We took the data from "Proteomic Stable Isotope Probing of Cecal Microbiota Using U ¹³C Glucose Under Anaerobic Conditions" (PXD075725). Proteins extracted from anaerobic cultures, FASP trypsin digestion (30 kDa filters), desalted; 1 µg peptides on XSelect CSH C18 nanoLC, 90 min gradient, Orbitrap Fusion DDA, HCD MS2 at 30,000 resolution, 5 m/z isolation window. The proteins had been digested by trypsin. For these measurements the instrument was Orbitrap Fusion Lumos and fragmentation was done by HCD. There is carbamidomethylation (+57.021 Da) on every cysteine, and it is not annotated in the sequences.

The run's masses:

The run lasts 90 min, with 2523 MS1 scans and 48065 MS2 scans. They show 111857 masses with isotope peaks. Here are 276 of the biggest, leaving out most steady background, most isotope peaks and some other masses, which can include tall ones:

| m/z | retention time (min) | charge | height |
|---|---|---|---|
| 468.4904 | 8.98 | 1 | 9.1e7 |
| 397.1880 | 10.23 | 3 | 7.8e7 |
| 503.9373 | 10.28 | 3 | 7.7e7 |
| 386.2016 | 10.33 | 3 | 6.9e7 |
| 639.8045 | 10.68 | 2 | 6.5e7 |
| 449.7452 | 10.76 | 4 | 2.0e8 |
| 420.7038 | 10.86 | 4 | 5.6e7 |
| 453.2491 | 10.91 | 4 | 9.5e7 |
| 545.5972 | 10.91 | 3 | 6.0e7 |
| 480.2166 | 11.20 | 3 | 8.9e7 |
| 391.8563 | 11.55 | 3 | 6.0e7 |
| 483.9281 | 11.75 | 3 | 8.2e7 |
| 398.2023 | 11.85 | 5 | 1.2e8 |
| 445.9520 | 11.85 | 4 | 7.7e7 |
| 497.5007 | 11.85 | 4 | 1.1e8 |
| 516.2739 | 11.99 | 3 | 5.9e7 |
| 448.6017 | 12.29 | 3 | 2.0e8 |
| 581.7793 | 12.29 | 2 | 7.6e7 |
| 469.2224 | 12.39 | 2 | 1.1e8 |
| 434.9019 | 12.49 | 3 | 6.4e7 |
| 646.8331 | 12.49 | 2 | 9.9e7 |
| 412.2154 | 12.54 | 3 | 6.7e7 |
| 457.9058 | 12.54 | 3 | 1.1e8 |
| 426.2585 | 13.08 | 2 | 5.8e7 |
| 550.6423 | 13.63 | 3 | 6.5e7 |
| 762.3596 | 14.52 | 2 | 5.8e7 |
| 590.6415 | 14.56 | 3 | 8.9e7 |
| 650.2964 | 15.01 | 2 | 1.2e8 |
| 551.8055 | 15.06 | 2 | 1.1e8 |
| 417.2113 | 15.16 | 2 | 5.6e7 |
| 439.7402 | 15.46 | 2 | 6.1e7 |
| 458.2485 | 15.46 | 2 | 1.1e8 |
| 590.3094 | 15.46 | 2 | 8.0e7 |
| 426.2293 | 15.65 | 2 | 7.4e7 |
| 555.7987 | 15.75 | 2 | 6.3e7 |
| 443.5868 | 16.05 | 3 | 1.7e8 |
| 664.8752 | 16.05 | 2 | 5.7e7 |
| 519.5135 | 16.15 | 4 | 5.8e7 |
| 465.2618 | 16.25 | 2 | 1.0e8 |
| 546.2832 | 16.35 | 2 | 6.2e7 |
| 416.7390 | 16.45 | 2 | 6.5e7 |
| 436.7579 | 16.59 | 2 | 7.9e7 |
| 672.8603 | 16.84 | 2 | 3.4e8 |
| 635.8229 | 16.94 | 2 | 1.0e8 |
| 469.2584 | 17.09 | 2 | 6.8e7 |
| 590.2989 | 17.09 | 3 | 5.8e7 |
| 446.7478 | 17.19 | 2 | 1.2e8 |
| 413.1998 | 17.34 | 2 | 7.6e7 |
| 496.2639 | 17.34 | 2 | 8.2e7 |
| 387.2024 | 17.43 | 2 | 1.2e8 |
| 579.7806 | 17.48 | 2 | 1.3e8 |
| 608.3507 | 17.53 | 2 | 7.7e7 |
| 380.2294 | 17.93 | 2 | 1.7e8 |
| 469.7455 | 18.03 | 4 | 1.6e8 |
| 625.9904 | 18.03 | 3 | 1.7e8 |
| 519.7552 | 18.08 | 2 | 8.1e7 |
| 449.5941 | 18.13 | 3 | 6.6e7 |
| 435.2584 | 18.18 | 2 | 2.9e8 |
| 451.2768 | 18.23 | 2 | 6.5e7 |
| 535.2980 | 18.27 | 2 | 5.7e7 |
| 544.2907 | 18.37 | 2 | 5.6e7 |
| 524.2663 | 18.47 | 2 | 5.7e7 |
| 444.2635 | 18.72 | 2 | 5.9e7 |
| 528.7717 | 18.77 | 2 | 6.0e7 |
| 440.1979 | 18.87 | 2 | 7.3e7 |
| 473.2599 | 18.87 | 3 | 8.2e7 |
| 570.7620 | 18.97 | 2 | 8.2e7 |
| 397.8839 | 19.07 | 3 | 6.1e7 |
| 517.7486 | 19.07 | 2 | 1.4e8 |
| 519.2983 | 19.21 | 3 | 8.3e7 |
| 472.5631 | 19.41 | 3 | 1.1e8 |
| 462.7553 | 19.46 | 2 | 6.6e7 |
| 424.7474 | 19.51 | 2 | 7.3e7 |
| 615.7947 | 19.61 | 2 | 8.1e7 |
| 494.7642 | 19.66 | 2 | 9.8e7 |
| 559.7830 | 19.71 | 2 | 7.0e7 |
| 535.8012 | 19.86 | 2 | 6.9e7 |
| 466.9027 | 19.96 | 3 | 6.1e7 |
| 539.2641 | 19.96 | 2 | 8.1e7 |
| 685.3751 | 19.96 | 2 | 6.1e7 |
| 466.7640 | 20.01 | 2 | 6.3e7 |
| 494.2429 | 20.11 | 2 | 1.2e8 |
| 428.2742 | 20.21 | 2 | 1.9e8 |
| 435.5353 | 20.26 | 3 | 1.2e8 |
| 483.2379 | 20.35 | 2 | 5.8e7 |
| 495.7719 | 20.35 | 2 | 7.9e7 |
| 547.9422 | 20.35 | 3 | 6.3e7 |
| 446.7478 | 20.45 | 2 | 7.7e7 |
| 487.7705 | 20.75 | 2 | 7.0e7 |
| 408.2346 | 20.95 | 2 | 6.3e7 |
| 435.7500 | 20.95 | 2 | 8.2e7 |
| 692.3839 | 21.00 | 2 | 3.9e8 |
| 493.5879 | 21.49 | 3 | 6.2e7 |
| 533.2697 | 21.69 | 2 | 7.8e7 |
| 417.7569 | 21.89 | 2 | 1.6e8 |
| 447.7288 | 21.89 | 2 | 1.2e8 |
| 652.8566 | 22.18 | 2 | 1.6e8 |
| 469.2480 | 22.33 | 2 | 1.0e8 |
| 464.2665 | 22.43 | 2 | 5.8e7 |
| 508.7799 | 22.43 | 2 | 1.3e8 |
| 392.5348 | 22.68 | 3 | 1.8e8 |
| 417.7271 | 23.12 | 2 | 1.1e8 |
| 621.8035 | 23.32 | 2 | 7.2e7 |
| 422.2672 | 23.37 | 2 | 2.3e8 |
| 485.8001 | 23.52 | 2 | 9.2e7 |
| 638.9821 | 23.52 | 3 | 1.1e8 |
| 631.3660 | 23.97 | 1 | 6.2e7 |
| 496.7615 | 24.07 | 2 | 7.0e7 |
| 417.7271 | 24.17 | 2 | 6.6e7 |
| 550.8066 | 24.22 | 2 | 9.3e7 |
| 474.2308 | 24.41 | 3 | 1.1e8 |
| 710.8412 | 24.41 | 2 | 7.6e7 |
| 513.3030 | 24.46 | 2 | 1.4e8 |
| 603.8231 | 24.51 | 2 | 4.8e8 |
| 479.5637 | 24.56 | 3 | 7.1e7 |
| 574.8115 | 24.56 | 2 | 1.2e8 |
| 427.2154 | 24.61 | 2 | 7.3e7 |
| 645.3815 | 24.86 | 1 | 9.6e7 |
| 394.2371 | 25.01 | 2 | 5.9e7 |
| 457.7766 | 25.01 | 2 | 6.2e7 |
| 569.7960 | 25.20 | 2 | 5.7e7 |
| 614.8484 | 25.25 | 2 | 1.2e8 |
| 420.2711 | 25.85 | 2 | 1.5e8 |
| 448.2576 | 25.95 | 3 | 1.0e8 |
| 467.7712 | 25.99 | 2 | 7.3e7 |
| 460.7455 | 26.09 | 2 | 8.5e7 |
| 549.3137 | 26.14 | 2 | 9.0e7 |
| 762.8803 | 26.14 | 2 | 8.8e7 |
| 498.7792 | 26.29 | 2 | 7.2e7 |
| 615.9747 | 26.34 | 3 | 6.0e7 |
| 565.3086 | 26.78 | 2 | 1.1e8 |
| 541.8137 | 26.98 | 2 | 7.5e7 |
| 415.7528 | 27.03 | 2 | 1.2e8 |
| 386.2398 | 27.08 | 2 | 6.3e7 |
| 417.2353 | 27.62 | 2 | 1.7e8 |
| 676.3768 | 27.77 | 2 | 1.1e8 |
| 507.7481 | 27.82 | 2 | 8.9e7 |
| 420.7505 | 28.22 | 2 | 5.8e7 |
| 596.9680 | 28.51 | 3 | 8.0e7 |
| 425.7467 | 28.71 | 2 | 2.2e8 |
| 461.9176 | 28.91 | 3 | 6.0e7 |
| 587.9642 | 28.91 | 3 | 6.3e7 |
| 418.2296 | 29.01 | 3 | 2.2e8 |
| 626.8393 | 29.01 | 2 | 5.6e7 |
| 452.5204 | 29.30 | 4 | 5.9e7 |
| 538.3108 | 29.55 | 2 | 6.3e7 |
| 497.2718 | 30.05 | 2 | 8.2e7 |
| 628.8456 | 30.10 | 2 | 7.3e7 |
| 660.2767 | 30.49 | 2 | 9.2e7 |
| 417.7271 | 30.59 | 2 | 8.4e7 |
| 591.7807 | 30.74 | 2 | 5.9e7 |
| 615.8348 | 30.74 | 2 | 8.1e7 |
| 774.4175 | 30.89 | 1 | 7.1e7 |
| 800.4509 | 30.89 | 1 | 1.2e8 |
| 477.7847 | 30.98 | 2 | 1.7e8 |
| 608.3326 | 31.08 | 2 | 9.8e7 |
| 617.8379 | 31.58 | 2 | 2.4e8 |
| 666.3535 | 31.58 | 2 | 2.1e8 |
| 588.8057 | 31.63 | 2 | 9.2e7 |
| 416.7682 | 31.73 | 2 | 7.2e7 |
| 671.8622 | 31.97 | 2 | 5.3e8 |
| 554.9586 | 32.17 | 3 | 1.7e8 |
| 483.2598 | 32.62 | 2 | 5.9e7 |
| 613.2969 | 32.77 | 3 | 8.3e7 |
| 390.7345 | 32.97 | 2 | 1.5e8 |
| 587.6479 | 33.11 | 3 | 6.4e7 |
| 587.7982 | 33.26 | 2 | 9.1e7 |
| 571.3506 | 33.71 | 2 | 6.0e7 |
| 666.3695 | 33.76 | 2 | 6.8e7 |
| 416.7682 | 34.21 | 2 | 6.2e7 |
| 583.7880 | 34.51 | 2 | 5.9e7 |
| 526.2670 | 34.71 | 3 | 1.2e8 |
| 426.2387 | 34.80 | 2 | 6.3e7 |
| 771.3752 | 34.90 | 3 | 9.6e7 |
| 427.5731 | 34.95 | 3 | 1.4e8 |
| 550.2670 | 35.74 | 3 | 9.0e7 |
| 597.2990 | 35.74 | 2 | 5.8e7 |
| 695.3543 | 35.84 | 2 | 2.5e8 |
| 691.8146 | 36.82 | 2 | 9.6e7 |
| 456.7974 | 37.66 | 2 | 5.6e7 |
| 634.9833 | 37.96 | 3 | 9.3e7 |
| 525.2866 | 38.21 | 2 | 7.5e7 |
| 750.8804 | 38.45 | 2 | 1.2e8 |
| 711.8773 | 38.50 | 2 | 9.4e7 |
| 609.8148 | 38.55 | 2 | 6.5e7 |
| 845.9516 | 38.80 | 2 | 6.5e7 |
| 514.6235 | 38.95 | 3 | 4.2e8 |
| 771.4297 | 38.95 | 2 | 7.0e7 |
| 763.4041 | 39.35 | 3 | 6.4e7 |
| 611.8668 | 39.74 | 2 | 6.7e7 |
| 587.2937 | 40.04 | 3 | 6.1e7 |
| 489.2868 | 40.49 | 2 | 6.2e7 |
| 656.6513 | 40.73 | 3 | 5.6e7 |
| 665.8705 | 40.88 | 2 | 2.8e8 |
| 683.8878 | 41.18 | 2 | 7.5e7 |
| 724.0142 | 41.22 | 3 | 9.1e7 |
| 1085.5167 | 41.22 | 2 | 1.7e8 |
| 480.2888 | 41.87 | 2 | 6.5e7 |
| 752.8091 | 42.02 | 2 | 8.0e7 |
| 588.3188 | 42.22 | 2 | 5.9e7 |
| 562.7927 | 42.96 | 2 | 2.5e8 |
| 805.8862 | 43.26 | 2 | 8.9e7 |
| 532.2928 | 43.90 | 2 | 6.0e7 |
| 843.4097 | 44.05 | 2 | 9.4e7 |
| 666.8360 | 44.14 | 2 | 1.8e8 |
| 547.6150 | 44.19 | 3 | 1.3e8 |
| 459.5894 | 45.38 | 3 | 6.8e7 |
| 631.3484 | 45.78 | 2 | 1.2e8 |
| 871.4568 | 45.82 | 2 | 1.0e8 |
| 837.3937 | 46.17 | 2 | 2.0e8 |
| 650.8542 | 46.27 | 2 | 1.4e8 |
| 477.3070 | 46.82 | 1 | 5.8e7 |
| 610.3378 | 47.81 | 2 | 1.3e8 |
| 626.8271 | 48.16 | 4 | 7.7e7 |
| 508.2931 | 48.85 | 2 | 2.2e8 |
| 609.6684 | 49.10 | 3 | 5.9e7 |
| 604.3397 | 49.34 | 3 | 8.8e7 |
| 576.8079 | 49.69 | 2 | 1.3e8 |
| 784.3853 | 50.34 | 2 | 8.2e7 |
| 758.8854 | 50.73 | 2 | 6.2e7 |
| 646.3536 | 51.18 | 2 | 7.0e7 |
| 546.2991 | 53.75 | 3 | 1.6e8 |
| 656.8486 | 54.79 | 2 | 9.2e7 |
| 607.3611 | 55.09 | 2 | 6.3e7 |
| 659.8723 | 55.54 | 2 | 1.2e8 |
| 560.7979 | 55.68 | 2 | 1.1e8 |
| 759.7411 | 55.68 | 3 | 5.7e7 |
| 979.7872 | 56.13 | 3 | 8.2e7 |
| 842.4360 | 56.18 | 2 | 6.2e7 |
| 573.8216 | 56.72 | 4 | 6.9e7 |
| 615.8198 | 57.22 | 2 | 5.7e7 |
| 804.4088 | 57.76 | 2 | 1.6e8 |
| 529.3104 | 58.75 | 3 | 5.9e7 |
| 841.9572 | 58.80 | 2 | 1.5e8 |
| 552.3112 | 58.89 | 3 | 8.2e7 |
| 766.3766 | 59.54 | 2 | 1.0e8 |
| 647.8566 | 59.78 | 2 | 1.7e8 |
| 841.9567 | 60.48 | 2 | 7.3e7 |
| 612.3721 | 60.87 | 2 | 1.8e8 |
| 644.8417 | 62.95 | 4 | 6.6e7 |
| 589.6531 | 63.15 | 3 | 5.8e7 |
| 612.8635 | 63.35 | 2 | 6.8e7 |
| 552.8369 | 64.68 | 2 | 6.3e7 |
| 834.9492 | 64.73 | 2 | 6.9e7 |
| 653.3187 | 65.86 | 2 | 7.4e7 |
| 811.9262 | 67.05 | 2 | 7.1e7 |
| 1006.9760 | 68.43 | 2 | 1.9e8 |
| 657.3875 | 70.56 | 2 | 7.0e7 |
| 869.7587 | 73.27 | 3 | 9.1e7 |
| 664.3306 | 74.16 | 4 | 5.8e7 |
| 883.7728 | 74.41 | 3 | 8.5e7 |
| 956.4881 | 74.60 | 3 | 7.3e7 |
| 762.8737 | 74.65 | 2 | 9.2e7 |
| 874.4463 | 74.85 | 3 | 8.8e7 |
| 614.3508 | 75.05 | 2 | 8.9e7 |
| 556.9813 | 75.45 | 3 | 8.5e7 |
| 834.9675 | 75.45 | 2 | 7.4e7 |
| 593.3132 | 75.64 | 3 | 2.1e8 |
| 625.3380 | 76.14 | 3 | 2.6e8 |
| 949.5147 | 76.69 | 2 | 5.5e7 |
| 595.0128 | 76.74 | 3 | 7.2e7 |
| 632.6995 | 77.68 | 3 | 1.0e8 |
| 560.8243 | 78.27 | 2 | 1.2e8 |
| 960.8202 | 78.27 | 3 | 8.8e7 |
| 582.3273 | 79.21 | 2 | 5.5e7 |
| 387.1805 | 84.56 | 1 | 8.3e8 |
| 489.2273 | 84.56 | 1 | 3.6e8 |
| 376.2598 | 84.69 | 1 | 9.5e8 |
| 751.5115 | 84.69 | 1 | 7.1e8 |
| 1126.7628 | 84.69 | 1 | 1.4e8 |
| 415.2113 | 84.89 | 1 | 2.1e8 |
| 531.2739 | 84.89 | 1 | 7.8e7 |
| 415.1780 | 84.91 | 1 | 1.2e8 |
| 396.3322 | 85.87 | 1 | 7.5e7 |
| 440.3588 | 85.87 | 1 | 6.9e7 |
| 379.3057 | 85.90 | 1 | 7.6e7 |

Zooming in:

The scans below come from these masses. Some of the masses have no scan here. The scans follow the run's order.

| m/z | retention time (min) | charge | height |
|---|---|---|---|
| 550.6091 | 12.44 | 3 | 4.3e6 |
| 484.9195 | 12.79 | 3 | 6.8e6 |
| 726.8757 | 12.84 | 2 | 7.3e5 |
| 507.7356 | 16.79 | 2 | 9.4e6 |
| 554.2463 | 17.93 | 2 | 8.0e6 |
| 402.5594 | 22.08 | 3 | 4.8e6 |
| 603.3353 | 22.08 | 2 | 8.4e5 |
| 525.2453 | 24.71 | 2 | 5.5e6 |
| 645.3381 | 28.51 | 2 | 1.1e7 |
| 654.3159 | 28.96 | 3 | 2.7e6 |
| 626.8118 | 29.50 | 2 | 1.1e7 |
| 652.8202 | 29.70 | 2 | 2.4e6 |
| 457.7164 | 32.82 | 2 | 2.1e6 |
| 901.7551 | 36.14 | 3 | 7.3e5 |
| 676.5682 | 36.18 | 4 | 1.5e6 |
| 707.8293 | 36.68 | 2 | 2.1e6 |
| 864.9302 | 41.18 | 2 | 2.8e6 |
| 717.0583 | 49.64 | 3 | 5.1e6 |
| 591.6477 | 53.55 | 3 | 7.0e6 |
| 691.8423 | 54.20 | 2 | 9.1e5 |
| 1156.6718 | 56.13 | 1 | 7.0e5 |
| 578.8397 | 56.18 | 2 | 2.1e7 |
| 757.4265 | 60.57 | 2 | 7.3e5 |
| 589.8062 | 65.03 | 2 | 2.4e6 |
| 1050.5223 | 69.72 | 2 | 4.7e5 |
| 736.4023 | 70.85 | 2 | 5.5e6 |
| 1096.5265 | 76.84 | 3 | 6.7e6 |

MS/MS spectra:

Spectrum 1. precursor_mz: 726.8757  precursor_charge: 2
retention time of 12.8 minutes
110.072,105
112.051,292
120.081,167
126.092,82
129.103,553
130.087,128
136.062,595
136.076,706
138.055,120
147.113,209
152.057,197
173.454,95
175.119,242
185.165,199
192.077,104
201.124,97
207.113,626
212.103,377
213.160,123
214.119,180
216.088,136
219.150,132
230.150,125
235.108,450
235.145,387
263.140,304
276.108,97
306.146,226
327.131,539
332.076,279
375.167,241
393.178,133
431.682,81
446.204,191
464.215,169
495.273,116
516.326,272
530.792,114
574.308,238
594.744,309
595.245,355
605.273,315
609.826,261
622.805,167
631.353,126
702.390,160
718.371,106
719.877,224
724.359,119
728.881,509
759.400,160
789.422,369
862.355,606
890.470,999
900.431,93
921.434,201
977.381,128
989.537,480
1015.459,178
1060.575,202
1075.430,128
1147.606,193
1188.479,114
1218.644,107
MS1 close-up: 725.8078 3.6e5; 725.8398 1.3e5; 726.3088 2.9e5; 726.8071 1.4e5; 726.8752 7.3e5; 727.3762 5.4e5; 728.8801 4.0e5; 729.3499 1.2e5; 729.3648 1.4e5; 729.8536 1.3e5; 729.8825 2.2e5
Ions assigned:
y1+ +R	175.119
y5+	516.326
y6+ +D	631.353
y7+ +A	702.390
y8+ +S	789.422
y9+ +T	890.470
y10+ +V	989.537
y10++	495.273
y11+ +A	1060.575
y11++	530.792
y12+ +S	1147.606
y12++	574.308
y13+ +A	1218.644
y13++	609.826
b2+ +AY	235.108
b3+ +A	306.146
b4+ +S	393.178
b5+ +A	464.215
b4-H2O+	375.167
b5-H2O+	446.204
a2+	207.113
int(VT)	201.124
int(GGV)	214.119
immonium Y	136.076
Best match: AYASAVTSADKGGVR [confident]
Likely also present: VYPNDPCPCGSGK, 2+, precursor 725.81. Ions: y1+ 147.113, b2+ 263.140, y6+ 605.273, y8+ 862.355, y9+ 977.381, y11+ 1188.479

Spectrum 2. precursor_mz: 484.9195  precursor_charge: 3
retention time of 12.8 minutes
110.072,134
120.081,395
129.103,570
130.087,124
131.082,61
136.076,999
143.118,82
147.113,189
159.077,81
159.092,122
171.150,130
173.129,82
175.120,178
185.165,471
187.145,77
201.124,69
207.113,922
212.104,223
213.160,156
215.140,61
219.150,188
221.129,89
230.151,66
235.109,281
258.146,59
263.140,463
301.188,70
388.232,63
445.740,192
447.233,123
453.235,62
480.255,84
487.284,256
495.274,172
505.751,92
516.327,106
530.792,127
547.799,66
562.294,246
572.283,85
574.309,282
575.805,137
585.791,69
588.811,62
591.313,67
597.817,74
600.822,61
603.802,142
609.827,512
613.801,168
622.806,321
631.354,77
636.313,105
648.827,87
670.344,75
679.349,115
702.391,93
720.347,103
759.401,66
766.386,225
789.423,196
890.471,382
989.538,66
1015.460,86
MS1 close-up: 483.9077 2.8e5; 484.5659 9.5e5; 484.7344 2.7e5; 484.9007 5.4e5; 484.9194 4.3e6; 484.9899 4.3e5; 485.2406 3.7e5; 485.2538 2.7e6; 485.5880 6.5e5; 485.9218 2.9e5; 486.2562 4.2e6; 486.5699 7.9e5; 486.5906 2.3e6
Same neutral mass as scan 1, at another charge and at about the same time. The peaks in common include scan 1's y7+, y8+, y9+, y10+, y10++, y11++, y12++ and y13++.
Ions assigned:
y1+ +R	175.120
y4+ +GGV	388.232
y5+ +K	516.327
y6+ +D	631.354
y7+ +A	702.391
y8+ +S	789.423
y9+ +T	890.471
y9++	445.740
y10+ +V	989.538
y10++	495.274
y11++ +A	530.792
y12++ +S	574.309
y13++ +A	609.827
b2+ +AY	235.109
y13-H2O++	600.822
a2+	207.113
int(AS-CO)	131.082
int(AS)	159.077
int(VT-CO)	173.129
int(VT)	201.124
int(SAV)	258.146
immonium Y	136.076
Best match: AYASAVTSADKGGVR [confident]

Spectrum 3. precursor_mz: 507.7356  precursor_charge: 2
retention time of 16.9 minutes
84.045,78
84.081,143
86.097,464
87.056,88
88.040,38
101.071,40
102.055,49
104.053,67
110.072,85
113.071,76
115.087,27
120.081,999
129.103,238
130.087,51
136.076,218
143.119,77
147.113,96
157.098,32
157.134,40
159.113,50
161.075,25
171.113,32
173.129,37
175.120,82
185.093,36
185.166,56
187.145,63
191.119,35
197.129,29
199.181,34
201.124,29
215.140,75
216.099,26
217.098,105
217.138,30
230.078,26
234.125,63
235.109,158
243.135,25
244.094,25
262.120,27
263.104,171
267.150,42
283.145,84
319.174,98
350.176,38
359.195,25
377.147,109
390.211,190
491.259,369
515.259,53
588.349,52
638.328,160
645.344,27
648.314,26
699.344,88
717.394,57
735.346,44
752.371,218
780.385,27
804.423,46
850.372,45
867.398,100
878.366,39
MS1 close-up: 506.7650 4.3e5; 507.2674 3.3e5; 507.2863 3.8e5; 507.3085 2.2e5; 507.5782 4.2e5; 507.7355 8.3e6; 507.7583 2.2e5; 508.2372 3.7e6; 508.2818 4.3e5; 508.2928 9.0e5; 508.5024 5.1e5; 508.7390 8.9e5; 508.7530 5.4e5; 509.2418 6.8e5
Ions assigned:
y1+ +R	175.120
y3+ +GS	319.174
y4+ +A	390.211
y5+ +T	491.259
y6+ +F	638.328
y7+ +N	752.371
y8+ +D	867.398
b2+ +FD	263.104
b3+ +N	377.147
y7-NH3+	735.346
y8-NH3+	850.372
a2+	235.109
int(AGS)	216.099
int(DN)	230.078
int(NF-CO)	234.125
int(NF)	262.120
immonium N	87.056
immonium D	88.040
immonium F	120.081
Best match: FDNFTAGSR [confident]

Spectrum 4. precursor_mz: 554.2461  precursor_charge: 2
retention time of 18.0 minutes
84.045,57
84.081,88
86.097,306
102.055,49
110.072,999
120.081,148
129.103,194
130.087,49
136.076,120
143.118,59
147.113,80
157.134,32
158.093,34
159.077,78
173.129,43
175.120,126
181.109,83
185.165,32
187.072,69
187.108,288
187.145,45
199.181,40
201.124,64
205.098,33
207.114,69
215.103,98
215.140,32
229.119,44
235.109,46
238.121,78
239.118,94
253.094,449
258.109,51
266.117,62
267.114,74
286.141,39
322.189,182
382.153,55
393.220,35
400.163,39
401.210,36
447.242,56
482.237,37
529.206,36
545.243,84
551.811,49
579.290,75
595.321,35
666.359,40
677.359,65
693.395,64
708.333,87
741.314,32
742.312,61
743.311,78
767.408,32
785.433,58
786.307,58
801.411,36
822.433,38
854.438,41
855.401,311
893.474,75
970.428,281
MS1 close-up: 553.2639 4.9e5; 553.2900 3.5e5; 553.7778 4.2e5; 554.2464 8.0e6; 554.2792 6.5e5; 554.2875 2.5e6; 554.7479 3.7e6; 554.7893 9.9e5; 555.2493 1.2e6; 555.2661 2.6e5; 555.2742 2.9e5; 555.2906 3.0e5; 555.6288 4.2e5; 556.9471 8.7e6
Ions assigned:
y1+ +R	175.120
y2+ +F	322.189
y4+ +QE	579.290
y5+ +E	708.333
y6+ +F	855.401
y7+ +D	970.428
b2+ +HD	253.094
b3+ +F	400.163
b4+ +E	529.206
b6+ +QE	786.307
y1-NH3+	158.093
b3-H2O+	382.153
p-H2O++	545.243
int(EQ)	258.109
immonium E-H2O	84.045
immonium E	102.055
immonium H	110.072
immonium F	120.081
Best match: HDFEQEFR [confident]
Likely also present: DVAEGFDKVK, 2+, precursor 554.29. Ions: y1+ 147.113, b2+ 215.103, b3+ 286.141, y6+ 693.395, y7+ 822.433, y8+ 893.474

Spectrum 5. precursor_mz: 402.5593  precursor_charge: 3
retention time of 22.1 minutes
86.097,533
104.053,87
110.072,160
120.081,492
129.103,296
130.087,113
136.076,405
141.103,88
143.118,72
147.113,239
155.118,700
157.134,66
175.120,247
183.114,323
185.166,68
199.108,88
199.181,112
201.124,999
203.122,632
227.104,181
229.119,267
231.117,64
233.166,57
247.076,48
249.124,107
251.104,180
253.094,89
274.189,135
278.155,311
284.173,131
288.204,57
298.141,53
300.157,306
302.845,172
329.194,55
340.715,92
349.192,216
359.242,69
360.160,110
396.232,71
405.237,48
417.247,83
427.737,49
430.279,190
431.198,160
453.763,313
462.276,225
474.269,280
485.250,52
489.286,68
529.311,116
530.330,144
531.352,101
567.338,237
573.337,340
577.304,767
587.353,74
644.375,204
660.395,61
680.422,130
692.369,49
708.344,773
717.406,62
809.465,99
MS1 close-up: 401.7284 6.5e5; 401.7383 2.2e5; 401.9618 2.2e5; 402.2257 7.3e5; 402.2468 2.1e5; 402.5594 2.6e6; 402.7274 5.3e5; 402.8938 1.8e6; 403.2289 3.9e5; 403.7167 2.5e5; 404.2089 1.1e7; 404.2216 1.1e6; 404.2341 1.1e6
Ions assigned:
y1+ +R	175.120
y2+ +L	288.204
y3+ +A	359.242
y4+ +A	430.279
y5+ +H	567.338
y5++	284.173
y6+ +I	680.422
y6++	340.715
y7+ +E	809.465
y7++	405.237
y8++ +P	453.763
y8+++	302.845
y9++ +A	489.286
b2+ +EV	229.119
b3+ +A	300.157
y7-H2O++	396.232
a2+	201.124
int(APE)	298.141
immonium L/I	86.097
immonium H	110.072
Best match: EVAPEIHAALR [confident]

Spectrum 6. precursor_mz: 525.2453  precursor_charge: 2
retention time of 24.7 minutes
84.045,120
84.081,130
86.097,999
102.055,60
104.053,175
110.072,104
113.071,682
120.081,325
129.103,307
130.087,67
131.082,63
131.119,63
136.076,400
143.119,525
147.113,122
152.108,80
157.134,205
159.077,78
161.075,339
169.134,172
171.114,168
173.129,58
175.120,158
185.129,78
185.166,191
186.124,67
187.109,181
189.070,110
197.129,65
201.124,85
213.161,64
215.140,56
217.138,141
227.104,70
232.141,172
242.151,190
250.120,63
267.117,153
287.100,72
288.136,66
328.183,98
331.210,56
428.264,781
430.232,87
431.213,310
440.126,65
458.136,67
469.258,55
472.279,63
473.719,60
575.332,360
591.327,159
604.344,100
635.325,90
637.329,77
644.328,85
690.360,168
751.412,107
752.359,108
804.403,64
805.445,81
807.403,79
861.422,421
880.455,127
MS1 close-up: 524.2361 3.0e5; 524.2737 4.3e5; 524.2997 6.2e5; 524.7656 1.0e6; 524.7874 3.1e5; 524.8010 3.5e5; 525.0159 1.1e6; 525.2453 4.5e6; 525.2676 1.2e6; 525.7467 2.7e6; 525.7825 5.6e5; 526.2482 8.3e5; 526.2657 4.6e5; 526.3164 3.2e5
Ions assigned:
y1+ +R	175.120
y2+ +G	232.141
y3+ +V	331.210
y4+ +P	428.264
y5+ +F	575.332
y6+ +D	690.360
y7+ +N	804.403
y8+ +G	861.422
y8++	431.213
b2+ +GM	189.070
b5-NH3+	458.136
a2+	161.075
int(GND)	287.100
immonium M	104.053
immonium F	120.081
Best match: GMGNDFPVGR [confident]

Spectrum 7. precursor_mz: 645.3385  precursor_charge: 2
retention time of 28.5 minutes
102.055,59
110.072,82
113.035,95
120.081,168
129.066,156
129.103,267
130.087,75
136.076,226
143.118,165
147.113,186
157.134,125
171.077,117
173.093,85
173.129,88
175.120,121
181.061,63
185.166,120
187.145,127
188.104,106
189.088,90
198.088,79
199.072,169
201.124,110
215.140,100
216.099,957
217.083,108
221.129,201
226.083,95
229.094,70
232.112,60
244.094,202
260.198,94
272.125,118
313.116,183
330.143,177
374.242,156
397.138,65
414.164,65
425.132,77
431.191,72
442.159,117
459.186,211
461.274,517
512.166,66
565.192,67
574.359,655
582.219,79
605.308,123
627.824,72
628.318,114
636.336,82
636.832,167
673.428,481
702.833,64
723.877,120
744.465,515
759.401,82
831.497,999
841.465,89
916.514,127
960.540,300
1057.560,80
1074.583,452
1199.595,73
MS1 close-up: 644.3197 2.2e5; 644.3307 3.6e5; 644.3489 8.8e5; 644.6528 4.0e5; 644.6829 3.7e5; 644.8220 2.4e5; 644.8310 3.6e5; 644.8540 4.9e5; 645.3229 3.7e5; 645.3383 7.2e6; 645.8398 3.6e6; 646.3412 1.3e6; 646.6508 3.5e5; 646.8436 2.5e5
Ions assigned:
y1+ +K	147.113
y2+ +L	260.198
y3+ +N	374.242
y4+ +S	461.274
y5+ +L	574.359
y6+ +V	673.428
y7+ +A	744.465
y8+ +S	831.497
y9+ +E	960.540
y10+ +N	1074.583
b2+ +TN	216.099
b3+ +N	330.143
b4+ +E	459.186
y1-H2O+	129.103
y1-NH3+	130.087
y10-NH3+	1057.560
b2-H2O+	198.088
b2-NH3+	199.072
b3-NH3+	313.116
b4-NH3+	442.159
a2+	188.104
a4+	431.191
p-H2O++	636.336
p-NH3++	636.832
int(LS-CO)	173.129
int(ES-CO)	189.088
int(LS)	201.124
int(ES)	217.083
int(NE-H2O)	226.083
int(NN)	229.094
int(NE)	244.094
immonium E	102.055
Best match: TNNESAVLSNLK [confident]

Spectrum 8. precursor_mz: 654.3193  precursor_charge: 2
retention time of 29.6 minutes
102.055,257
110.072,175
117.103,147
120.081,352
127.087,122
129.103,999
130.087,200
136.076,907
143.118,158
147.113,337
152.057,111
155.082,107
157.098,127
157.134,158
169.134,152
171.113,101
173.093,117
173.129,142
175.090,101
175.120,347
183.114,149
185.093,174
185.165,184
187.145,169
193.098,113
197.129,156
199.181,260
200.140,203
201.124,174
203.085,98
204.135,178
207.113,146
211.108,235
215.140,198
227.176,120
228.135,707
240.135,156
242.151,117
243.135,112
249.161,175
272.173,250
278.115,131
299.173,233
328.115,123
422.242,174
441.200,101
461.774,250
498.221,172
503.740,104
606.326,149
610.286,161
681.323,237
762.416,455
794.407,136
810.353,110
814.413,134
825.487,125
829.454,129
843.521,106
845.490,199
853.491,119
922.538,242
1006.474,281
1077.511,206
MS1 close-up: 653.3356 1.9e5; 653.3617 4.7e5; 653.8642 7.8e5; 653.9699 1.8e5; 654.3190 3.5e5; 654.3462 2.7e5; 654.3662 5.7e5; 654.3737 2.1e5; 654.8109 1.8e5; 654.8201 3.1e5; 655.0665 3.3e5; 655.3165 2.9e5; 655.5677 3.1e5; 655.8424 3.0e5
Ions assigned:
y1+ +K	147.113
y2+ +G	204.135
y7+	810.353
y9+ +PV	1006.474
y9++	503.740
y10+ +A	1077.511
b2+ +VQ	228.135
b3+ +A	299.173
y1-H2O+	129.103
y1-NH3+	130.087
b2-NH3+	211.108
a2+	200.140
Best match: VQAPVCDSLMGK at M+3 [possible]

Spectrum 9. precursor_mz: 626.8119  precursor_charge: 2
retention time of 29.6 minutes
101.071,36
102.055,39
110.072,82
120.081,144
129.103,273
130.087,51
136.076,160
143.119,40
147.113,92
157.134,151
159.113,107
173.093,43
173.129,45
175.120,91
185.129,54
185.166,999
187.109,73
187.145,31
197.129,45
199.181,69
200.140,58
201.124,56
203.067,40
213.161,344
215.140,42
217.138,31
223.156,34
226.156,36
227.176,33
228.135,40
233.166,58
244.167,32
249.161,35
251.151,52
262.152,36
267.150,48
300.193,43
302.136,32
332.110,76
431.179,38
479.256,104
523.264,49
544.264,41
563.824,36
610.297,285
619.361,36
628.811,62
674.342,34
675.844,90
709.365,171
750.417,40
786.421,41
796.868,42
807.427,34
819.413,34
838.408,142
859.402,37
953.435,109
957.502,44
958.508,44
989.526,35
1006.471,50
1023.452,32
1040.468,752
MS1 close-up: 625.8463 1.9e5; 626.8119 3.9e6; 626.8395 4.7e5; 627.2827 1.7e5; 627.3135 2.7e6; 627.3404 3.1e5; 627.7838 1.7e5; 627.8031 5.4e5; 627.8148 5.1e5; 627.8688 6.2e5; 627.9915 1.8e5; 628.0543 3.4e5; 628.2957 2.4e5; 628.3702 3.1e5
Ions assigned:
y1+ +R	175.120
y2+ +S	262.152
y4+ +NF	523.264
y5+ +S	610.297
y6+ +V	709.365
y7+ +E	838.408
y8+ +D	953.435
y9+ +S	1040.468
b2+ +LV	213.161
b3+ +S	300.193
b5+ +DE	544.264
a2+	185.166
int(VS-CO)	159.113
int(VS)	187.109
int(SD)	203.067
int(VSD)	302.136
int(SDE)	332.110
int(VSDE)	431.179
immonium E	102.055
immonium F	120.081
Best match: LVSDEVSNFSR [confident]

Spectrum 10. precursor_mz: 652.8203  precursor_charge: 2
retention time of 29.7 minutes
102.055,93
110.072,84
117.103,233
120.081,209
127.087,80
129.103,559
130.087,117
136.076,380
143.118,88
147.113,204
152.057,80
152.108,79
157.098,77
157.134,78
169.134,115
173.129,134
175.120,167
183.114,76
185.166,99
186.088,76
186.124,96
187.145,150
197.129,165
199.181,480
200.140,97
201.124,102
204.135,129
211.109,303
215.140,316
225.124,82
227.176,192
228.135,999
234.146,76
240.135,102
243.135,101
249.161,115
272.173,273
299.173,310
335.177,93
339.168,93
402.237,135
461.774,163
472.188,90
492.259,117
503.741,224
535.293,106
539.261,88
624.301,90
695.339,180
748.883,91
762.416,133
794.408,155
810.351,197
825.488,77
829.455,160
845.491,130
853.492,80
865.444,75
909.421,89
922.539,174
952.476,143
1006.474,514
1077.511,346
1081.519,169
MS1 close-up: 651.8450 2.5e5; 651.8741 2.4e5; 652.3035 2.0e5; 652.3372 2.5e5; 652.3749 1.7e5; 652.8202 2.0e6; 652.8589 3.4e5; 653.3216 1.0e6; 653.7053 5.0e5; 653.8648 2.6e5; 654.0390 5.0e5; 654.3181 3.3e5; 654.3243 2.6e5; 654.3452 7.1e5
Ions assigned:
y1+ +K	147.113
y2+ +G	204.135
y3+ +M	335.177
y5+ +SL	535.293
y7+ +CD	810.351
y8+ +V	909.421
y9+ +P	1006.474
y9++	503.741
y10+ +A	1077.511
y10++	539.261
b2+ +VQ	228.135
b3+ +A	299.173
y1-H2O+	129.103
y1-NH3+	130.087
y2-H2O+	186.124
b2-NH3+	211.109
a2+	200.140
int(PVCD)	472.188
Best match: VQAPVCDSLMGK [confident]

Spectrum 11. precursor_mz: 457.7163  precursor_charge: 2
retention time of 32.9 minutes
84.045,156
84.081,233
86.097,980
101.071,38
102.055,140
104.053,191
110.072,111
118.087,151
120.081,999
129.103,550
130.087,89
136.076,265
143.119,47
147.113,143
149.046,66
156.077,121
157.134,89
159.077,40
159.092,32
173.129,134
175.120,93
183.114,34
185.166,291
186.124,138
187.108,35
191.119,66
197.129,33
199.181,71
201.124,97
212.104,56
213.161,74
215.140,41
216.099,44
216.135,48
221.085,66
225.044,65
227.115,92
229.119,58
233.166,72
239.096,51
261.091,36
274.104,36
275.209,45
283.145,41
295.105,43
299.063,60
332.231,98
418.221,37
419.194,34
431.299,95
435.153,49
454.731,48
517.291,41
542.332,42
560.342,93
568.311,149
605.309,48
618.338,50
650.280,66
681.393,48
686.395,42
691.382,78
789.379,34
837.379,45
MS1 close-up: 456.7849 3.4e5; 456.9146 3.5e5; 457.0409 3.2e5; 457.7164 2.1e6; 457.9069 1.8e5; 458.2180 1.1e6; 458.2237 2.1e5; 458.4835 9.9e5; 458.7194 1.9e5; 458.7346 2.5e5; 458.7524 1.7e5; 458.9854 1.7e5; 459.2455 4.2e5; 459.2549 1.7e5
Ions assigned:
y1+ +V	118.087
b2+ +SK	216.135
b6+	650.280
immonium K-NH3	84.081
immonium F	120.081
Best match: SKFGDDFV [probable]

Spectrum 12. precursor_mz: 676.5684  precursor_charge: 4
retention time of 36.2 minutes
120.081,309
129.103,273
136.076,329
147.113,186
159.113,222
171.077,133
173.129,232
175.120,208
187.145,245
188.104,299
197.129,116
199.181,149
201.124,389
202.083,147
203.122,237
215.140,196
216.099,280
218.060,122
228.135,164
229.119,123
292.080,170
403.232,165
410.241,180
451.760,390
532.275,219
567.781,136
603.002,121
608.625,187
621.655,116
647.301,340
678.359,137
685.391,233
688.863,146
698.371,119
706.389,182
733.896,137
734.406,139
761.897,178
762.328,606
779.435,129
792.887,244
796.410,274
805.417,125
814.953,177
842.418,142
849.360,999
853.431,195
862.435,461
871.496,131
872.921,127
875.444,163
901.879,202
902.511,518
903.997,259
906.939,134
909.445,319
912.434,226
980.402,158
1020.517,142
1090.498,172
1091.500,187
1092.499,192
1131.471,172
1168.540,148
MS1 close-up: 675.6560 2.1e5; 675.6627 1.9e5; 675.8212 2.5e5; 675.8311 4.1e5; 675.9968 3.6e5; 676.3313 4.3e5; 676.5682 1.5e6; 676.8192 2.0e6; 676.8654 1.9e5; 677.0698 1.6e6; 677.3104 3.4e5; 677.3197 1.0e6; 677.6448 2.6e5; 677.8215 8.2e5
Ions assigned:
y1+ +R	175.120
y3+ +ID	403.232
y4+ +E	532.275
y5+ +D	647.301
y6+ +D	762.328
y7+ +S	849.360
y8+ +M	980.402
b2+ +DL	229.119
b15++	761.897
b16++ +S	805.417
b17++ +N	862.435
b13-H2O++	688.863
b16-H2O++	796.410
b17-H2O++	853.431
a2+	201.124
int(GTG)	216.099
Best match: DLGTGKEQHITITAGSNMSDDEIDR [probable]

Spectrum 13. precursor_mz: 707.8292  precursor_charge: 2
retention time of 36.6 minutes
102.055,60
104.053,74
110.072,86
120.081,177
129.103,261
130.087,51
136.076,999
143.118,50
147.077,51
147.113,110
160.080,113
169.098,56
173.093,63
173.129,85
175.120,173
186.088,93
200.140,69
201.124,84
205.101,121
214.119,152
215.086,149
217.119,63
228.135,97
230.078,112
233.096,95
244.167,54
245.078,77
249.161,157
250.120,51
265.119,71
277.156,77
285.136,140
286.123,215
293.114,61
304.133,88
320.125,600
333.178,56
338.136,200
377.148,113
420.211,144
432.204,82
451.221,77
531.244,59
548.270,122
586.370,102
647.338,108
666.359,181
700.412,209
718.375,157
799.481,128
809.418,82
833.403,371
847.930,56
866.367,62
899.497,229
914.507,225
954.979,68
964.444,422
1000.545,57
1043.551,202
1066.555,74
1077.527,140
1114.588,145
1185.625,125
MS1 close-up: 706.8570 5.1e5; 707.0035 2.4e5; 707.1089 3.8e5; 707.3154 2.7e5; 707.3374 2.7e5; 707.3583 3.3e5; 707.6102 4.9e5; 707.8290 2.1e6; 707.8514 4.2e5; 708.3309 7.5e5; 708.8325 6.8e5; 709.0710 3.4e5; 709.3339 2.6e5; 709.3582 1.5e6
Ions assigned:
y1+ +K	147.113
y3+ +GE	333.178
y4+ +S	420.211
y5+ +Q	548.270
y6+ +V	647.338
y7+ +A	718.375
y8+ +D	833.403
y9+ +M	964.444
y10+ +L	1077.527
b3+ +SSY	338.136
b4+ +L	451.221
y1-H2O+	129.103
y1-NH3+	130.087
y5-NH3+	531.244
b3-H2O+	320.125
a2+	147.077
int(VQ-CO)	200.140
int(VQ)	228.135
int(YL-CO)	249.161
int(YL)	277.156
immonium E	102.055
immonium M	104.053
immonium Y	136.076
Best match: SSYLMDAVQSGEK [confident]

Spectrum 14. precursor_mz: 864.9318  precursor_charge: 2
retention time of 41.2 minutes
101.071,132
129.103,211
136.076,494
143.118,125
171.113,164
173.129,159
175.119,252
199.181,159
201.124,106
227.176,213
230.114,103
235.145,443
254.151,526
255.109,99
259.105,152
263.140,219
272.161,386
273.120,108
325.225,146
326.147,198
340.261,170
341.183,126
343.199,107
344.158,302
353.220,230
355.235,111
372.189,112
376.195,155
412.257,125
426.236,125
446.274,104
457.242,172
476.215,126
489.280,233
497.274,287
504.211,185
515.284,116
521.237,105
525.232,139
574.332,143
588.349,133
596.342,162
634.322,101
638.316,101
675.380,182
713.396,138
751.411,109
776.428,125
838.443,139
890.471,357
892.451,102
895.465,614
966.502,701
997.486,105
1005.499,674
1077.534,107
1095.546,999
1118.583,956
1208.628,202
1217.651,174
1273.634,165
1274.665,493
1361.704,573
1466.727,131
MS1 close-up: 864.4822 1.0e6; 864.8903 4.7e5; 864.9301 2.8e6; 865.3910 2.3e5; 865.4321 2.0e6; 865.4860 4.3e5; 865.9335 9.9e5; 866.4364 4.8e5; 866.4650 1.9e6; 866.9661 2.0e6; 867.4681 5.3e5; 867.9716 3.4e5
Ions assigned:
y1+ +R	175.119
y3+ +NS	376.195
y4+ +L	489.280
y5+ +V	588.349
y6+ +Y	751.411
y7+ +S	838.443
y8+ +G	895.465
y9+ +A	966.502
y10+ +E	1095.546
y11+ +I	1208.628
y14+ +SGN	1466.727
b2+ +VY	263.140
b5+ +SGN	521.237
b6+ +I	634.322
y10-H2O+	1077.534
b5-NH3+	504.211
a2+	235.145
int(SGN)	259.105
int(SGNI)	372.189
immonium Y	136.076
Best match: VYSGNIEAGSYVLNSR [confident]
Likely also present: NTQIYIQEETYVTK, 2+, precursor 865.43. Ions: b3+ 344.158, b4+ 457.242, y8+ 997.486, y10+ 1273.634

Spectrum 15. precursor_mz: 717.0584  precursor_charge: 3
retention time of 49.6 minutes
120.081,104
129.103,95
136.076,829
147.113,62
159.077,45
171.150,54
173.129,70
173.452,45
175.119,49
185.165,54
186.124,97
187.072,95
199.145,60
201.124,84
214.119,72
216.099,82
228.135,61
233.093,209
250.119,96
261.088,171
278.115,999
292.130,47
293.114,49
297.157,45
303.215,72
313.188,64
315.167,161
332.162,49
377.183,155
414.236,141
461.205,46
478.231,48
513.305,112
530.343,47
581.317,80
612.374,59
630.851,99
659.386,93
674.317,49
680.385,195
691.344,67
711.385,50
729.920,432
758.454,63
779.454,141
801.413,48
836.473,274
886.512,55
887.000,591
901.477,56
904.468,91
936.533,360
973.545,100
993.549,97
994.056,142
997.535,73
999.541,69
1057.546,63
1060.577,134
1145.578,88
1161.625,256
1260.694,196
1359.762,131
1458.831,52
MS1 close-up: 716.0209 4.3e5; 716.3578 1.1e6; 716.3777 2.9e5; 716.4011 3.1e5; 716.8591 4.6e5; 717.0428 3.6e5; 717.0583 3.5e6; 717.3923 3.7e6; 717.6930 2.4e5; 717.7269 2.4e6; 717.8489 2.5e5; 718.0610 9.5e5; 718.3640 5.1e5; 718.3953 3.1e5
Ions assigned:
y1+ +K	147.113
y2+ +R	303.215
y4+ +QV	530.343
y5+ +E	659.386
y6+ +V	758.454
y7+ +Q	886.512
y8+ +S	973.545
y9+ +S	1060.577
y10+ +T	1161.625
y10++	581.317
y11+ +V	1260.694
y11++	630.851
y12+ +V	1359.762
y12++	680.385
y13+ +V	1458.831
y13++	729.920
y14++ +V	779.454
y15++ +N	836.473
y16++ +T	887.000
y17++ +V	936.533
y18++ +N	993.549
b2+ +YN	278.115
b3+ +V	377.183
b4+ +T	478.231
b6+ +NV	691.344
y1-H2O+	129.103
b2-NH3+	261.088
b4-NH3+	461.205
b6-NH3+	674.317
a2+	250.119
p-NH3+++	711.385
int(VV-CO)	171.150
int(VT-CO)	173.129
int(NV-CO)	186.124
int(VV)	199.145
int(VT)	201.124
int(NV)	214.119
int(TN)	216.099
int(QV)	228.135
int(NVT-H2O)	297.157
int(NVV)	313.188
int(NVT)	315.167
int(VTNV)	414.236
immonium Y	136.076
y18++ isotope	994.056
Best match: YNVTNVVVVTSSQVEQVRK [confident]

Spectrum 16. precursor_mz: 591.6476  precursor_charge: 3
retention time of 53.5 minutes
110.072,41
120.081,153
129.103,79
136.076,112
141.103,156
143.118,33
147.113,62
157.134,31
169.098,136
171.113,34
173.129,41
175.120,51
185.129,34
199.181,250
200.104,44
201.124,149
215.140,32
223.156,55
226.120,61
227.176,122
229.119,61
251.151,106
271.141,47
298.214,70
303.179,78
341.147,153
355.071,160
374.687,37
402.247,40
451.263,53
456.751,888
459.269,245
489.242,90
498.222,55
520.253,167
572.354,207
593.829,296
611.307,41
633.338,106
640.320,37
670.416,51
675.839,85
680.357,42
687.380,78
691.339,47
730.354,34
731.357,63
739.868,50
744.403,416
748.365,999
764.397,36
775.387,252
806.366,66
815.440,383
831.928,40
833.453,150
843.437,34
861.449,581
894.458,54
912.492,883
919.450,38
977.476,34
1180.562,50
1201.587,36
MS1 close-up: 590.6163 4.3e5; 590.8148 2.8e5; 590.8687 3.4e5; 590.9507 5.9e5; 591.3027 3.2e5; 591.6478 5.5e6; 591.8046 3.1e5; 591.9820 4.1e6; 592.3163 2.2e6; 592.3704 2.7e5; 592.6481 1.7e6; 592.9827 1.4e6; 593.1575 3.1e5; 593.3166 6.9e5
Ions assigned: none
Best match: no confident match

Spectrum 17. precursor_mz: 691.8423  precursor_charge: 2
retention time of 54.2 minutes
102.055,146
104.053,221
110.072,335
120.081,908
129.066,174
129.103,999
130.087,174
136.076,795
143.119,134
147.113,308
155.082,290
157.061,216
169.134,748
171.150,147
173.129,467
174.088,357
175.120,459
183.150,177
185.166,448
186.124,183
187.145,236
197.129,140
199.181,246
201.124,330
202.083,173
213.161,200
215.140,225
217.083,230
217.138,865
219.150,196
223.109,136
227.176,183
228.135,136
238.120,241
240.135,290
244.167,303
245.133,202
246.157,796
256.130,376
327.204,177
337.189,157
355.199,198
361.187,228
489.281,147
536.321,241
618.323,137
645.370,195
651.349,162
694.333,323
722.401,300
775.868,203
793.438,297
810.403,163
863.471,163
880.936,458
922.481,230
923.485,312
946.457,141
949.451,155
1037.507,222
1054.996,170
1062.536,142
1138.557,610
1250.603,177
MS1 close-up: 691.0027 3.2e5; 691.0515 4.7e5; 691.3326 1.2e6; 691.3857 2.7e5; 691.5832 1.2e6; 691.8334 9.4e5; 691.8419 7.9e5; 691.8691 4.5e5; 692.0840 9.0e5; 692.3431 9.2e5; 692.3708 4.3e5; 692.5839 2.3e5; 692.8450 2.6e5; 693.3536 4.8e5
Ions assigned:
y1+ +R	175.120
y4+ +YVV	536.321
y5+ +W	722.401
y6+ +A	793.438
y7+ +E	922.481
y8+ +D	1037.507
y9+ +T	1138.557
b2+ +IM	245.133
a2+	217.138
immonium E	102.055
immonium M	104.053
immonium Y	136.076
Best match: IMTDEAWYVVR [confident]

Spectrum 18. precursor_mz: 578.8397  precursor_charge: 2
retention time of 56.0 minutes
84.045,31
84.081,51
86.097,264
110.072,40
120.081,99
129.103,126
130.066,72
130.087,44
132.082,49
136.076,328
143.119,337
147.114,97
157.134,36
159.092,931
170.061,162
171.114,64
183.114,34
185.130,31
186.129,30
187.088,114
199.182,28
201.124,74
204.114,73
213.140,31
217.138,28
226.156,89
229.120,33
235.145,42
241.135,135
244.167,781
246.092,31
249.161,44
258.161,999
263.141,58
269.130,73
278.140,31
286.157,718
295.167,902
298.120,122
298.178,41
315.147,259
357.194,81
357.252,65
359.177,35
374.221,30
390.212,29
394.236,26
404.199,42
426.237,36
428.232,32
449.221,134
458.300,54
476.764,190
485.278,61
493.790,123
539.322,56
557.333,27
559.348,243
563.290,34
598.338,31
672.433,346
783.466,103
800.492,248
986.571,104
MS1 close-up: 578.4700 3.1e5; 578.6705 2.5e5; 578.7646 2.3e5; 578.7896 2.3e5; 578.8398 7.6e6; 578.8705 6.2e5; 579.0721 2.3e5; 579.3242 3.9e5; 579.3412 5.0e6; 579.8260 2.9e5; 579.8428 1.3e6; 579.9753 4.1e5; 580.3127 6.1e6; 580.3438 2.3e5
Ions assigned:
y1+ +K	147.114
y2+ +P	244.167
y3+ +I	357.252
y4+ +T	458.300
y5+ +T	559.348
y6+ +I	672.433
y7+ +Q	800.492
y8+ +W	986.571
y8++	493.790
b2+ +GL	171.114
b3+ +W	357.194
b5+ +QI	598.338
y1-H2O+	129.103
y1-NH3+	130.087
y2-H2O+	226.156
y7-NH3+	783.466
y8-NH3++	485.278
a2+	143.119
int(WQ)	315.147
int(LWQ)	428.232
immonium Q-NH3	84.045
immonium K-NH3	84.081
immonium L/I	86.097
immonium W	159.092
Best match: GLWQITTIPK [confident]

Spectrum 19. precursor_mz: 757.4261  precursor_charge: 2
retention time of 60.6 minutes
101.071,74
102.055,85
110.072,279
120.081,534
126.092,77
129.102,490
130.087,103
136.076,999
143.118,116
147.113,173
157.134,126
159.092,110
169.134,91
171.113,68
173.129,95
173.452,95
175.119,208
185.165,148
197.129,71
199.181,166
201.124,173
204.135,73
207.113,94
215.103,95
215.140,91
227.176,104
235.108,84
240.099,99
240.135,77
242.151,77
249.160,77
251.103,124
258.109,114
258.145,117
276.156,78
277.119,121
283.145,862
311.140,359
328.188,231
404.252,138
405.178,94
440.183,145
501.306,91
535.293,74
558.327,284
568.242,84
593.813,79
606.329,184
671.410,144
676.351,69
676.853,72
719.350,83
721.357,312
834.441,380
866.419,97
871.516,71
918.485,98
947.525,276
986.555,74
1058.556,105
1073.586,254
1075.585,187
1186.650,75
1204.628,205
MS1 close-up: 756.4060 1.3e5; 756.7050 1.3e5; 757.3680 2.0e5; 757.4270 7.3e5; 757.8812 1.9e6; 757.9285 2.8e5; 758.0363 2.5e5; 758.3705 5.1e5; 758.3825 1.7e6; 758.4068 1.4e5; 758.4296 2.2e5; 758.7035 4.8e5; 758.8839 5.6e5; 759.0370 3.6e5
Ions assigned:
y1+ +K	147.113
y2+ +G	204.135
y4+ +SL	404.252
y5+ +P	501.306
y6+ +G	558.327
y7+ +I	671.410
y10+ +DTV	986.555
y11+ +S	1073.586
b2+ +VD	215.103
b3+ +I	328.188
y1-H2O+	129.102
y1-NH3+	130.087
Best match: VDIISDTVIGPSLGK [confident]

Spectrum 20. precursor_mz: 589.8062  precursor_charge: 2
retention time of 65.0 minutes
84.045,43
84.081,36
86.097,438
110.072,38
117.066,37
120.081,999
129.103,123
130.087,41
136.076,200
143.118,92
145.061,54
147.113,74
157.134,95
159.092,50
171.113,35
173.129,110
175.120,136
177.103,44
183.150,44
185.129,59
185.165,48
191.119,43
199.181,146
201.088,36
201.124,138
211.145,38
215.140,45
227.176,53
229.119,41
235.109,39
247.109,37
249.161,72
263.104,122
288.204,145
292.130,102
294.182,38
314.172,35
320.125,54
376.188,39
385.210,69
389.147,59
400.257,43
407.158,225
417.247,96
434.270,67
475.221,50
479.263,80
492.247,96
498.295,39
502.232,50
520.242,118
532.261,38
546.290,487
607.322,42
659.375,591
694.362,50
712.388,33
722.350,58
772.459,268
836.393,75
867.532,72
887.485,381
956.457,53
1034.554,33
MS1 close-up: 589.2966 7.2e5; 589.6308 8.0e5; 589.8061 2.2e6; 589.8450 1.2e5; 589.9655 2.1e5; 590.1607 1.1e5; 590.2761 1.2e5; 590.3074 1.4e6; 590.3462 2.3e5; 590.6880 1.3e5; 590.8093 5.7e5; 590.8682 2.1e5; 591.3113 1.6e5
Ions assigned:
y1+ +R	175.120
y2+ +I	288.204
y3+ +E	417.247
y4+ +E	546.290
y5+ +I	659.375
y6+ +L	772.459
y7+ +D	887.485
y8+ +F	1034.554
b2+ +SG	145.061
b3+ +F	292.130
b4+ +D	407.158
b5+ +L	520.242
b4-H2O+	389.147
b5-H2O+	502.232
a2+	117.066
a5+	492.247
int(LI-CO)	199.181
int(DL-CO)	201.124
int(LI)	227.176
int(DL)	229.119
int(FD-CO)	235.109
int(FD)	263.104
int(GFD)	320.125
int(FDL)	376.188
immonium E-H2O	84.045
immonium L/I	86.097
immonium F	120.081
Best match: SGFDLIEEIR [confident]
Likely also present: LAAEIVDAFNDQGGAFK, 3+, precursor 589.30. Ions: y1+ 147.113, b2+ 185.129, y2+ 294.182, b4+ 385.210, y5+ 479.263, b5+ 498.295, y6+ 607.322, b7+ 712.388, y7+ 722.350, y8+ 836.393

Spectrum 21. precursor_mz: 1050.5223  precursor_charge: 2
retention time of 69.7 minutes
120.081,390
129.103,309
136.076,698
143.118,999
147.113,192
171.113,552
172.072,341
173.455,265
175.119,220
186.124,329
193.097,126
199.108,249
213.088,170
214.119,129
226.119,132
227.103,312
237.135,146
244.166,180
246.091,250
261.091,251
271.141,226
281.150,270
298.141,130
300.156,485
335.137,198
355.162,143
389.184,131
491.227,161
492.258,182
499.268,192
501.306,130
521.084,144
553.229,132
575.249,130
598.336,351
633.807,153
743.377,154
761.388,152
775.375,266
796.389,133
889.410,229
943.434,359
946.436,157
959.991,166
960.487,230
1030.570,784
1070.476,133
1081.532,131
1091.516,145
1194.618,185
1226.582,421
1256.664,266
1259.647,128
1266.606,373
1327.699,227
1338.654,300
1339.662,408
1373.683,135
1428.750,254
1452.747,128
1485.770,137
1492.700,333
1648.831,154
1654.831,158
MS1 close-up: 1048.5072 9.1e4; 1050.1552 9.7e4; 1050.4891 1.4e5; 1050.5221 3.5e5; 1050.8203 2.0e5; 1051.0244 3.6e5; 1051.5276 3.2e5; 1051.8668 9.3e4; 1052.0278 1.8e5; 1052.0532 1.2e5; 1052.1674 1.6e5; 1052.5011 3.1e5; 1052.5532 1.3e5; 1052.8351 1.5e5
Ions assigned:
y2+ +VY	281.150
y10+	1070.476
y11+ +R	1226.582
y12+ +I	1339.662
y13+ +L	1452.747
b2+ +GL	171.113
b3+ +E	300.156
b8+	761.388
b10+ +IR	1030.570
b12+ +PE	1256.664
b13+ +A	1327.699
b14+ +T	1428.750
b15+ +G	1485.770
b16+ +Y	1648.831
b19++ +GNV	959.991
a2+	143.118
int(GN)	172.072
int(NV-CO)	186.124
int(PE-CO)	199.108
int(NV)	214.119
int(PE)	227.103
int(GNV)	271.141
int(PEA)	298.141
int(YGN)	335.137
immonium F	120.081
immonium Y	136.076
b19++ isotope	960.487
Best match: GLEFGGSLIRPEATGYGNVY [possible] or GIEFGGSLIRPEATGYGNVY [possible]
Mass alone cannot separate the I and L versions.

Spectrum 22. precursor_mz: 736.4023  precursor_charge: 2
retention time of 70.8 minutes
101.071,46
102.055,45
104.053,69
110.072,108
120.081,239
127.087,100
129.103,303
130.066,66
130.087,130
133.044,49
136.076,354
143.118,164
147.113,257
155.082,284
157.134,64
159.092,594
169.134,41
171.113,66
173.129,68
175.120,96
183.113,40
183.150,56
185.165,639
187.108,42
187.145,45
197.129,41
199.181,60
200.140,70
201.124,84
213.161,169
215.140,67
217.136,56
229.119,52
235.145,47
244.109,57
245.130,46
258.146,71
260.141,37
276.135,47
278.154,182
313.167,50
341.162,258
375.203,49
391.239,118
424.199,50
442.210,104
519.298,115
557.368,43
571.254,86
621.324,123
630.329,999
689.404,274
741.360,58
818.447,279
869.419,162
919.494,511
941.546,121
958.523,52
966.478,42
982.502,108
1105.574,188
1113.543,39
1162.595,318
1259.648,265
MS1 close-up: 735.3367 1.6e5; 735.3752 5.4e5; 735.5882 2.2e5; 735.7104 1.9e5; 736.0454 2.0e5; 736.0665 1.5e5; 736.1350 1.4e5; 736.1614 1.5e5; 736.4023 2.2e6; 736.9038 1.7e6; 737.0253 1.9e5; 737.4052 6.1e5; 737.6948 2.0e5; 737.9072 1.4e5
Ions assigned:
y1+ +K	147.113
y2+ +M	278.154
y3+ +L	391.239
y4+ +Q	519.298
y6+ +GL	689.404
y7+ +E	818.447
y8+ +T	919.494
y9+ +W	1105.574
y10+ +G	1162.595
y11+ +P	1259.648
y11++	630.329
b2+ +VI	213.161
y1-H2O+	129.103
y1-NH3+	130.087
y2-H2O+	260.141
y11-H2O++	621.324
a2+	185.165
int(PG-CO)	127.087
int(GL-CO)	143.118
int(PG)	155.082
int(GL)	171.113
int(LM-CO)	217.136
int(GW)	244.109
int(LM)	245.130
int(PGW)	341.162
int(PGWT)	442.210
int(PGWTE)	571.254
immonium Q	101.071
immonium E	102.055
immonium M	104.053
immonium W	159.092
Best match: VIPGWTEGLQLMK [confident]

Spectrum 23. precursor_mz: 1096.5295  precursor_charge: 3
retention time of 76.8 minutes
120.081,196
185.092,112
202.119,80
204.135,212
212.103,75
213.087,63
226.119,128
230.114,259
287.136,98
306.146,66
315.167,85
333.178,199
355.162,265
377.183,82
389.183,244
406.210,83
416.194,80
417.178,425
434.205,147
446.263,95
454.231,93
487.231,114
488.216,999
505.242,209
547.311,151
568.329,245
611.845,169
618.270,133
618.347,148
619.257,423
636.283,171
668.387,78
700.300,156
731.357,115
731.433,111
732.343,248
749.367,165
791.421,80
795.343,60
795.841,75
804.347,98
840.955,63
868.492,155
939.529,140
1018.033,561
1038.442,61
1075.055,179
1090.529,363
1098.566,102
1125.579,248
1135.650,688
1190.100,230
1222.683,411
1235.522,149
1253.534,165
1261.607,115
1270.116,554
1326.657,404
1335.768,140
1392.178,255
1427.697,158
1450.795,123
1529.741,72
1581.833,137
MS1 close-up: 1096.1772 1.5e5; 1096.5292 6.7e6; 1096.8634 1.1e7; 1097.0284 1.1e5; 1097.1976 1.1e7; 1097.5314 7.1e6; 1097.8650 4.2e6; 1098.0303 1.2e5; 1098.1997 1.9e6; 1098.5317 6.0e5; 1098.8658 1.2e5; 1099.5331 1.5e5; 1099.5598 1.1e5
Ions assigned:
y2+ +GK	204.135
y3+ +E	333.178
y4+ +I	446.263
y5+ +T	547.311
y6+ +A	618.347
y7+ +L	731.433
y8+ +H	868.492
y9+ +A	939.529
y11+ +PV	1135.650
y11++	568.329
y12+ +S	1222.683
y12++	611.845
y13+ +L	1335.768
y13++	668.387
y14+ +D	1450.795
y15+ +M	1581.833
y15++	791.421
y16++ +V	840.955
y19++ +PQE	1018.033
y20++ +N	1075.055
y21++ +T	1125.579
y22++ +E	1190.100
y23++ +C	1270.116
y24++ +L	1326.657
y25++ +M	1392.178
y26++ +A	1427.697
y28++ +GF	1529.741
b2+ +QT	230.114
b3+ +G	287.136
b4+ +F	434.205
b5+ +A	505.242
b6+ +M	636.283
b7+ +L	749.367
b9+ +CE	1038.442
b11+ +TN	1253.534
y3-H2O+	315.167
y23-NH3++	1261.607
b2-H2O+	212.103
b2-NH3+	213.087
b4-H2O+	416.194
b4-NH3+	417.178
b5-H2O+	487.231
b5-NH3+	488.216
b6-H2O+	618.270
b6-NH3+	619.257
b7-H2O+	731.357
b7-NH3+	732.343
b11-H2O+	1235.522
a2+	202.119
a4+	406.210
p-H2O+++	1090.529
int(SP)	185.092
int(PQ)	226.119
int(TGF)	306.146
int(PQE)	355.162
int(TGFA)	377.183
int(PQEV)	454.231
int(PQEVMD)	700.300
immonium F	120.081
Best match: QTGFAMLCETNPQEVMDLSPVAHLATIEGK [confident]

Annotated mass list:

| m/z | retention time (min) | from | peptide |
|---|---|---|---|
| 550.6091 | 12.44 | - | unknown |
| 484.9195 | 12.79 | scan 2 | AYASAVTSADKGGVR |
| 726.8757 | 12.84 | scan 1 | AYASAVTSADKGGVR |
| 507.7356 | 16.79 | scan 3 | FDNFTAGSR |
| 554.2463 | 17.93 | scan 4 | HDFEQEFR |
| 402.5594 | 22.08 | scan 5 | EVAPEIHAALR |
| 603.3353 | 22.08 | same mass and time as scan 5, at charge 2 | EVAPEIHAALR |
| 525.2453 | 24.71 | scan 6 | GMGNDFPVGR |
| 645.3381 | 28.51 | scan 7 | TNNESAVLSNLK |
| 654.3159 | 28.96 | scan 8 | VQAPVCDSLMGK at M+3 (uncertain) |
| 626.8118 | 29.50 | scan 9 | LVSDEVSNFSR |
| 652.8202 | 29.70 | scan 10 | VQAPVCDSLMGK |
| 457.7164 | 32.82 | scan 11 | SKFGDDFV |
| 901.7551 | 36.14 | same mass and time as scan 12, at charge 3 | DLGTGKEQHITITAGSNMSDDEIDR |
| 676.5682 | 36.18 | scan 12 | DLGTGKEQHITITAGSNMSDDEIDR |
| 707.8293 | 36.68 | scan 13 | SSYLMDAVQSGEK |
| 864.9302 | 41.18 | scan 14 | VYSGNIEAGSYVLNSR |
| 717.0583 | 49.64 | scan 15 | YNVTNVVVVTSSQVEQVRK |
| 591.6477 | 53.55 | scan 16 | unknown |
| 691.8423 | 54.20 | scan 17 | IMTDEAWYVVR |
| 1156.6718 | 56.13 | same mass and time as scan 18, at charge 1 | GLWQITTIPK |
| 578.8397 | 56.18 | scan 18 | GLWQITTIPK |
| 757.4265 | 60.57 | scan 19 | VDIISDTVIGPSLGK |
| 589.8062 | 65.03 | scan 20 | SGFDLIEEIR |
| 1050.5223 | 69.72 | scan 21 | GLEFGGSLIRPEATGYGNVY (I or L uncertain) |
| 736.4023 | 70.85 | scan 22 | VIPGWTEGLQLMK |
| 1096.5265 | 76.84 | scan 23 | QTGFAMLCETNPQEVMDLSPVAHLATIEGK |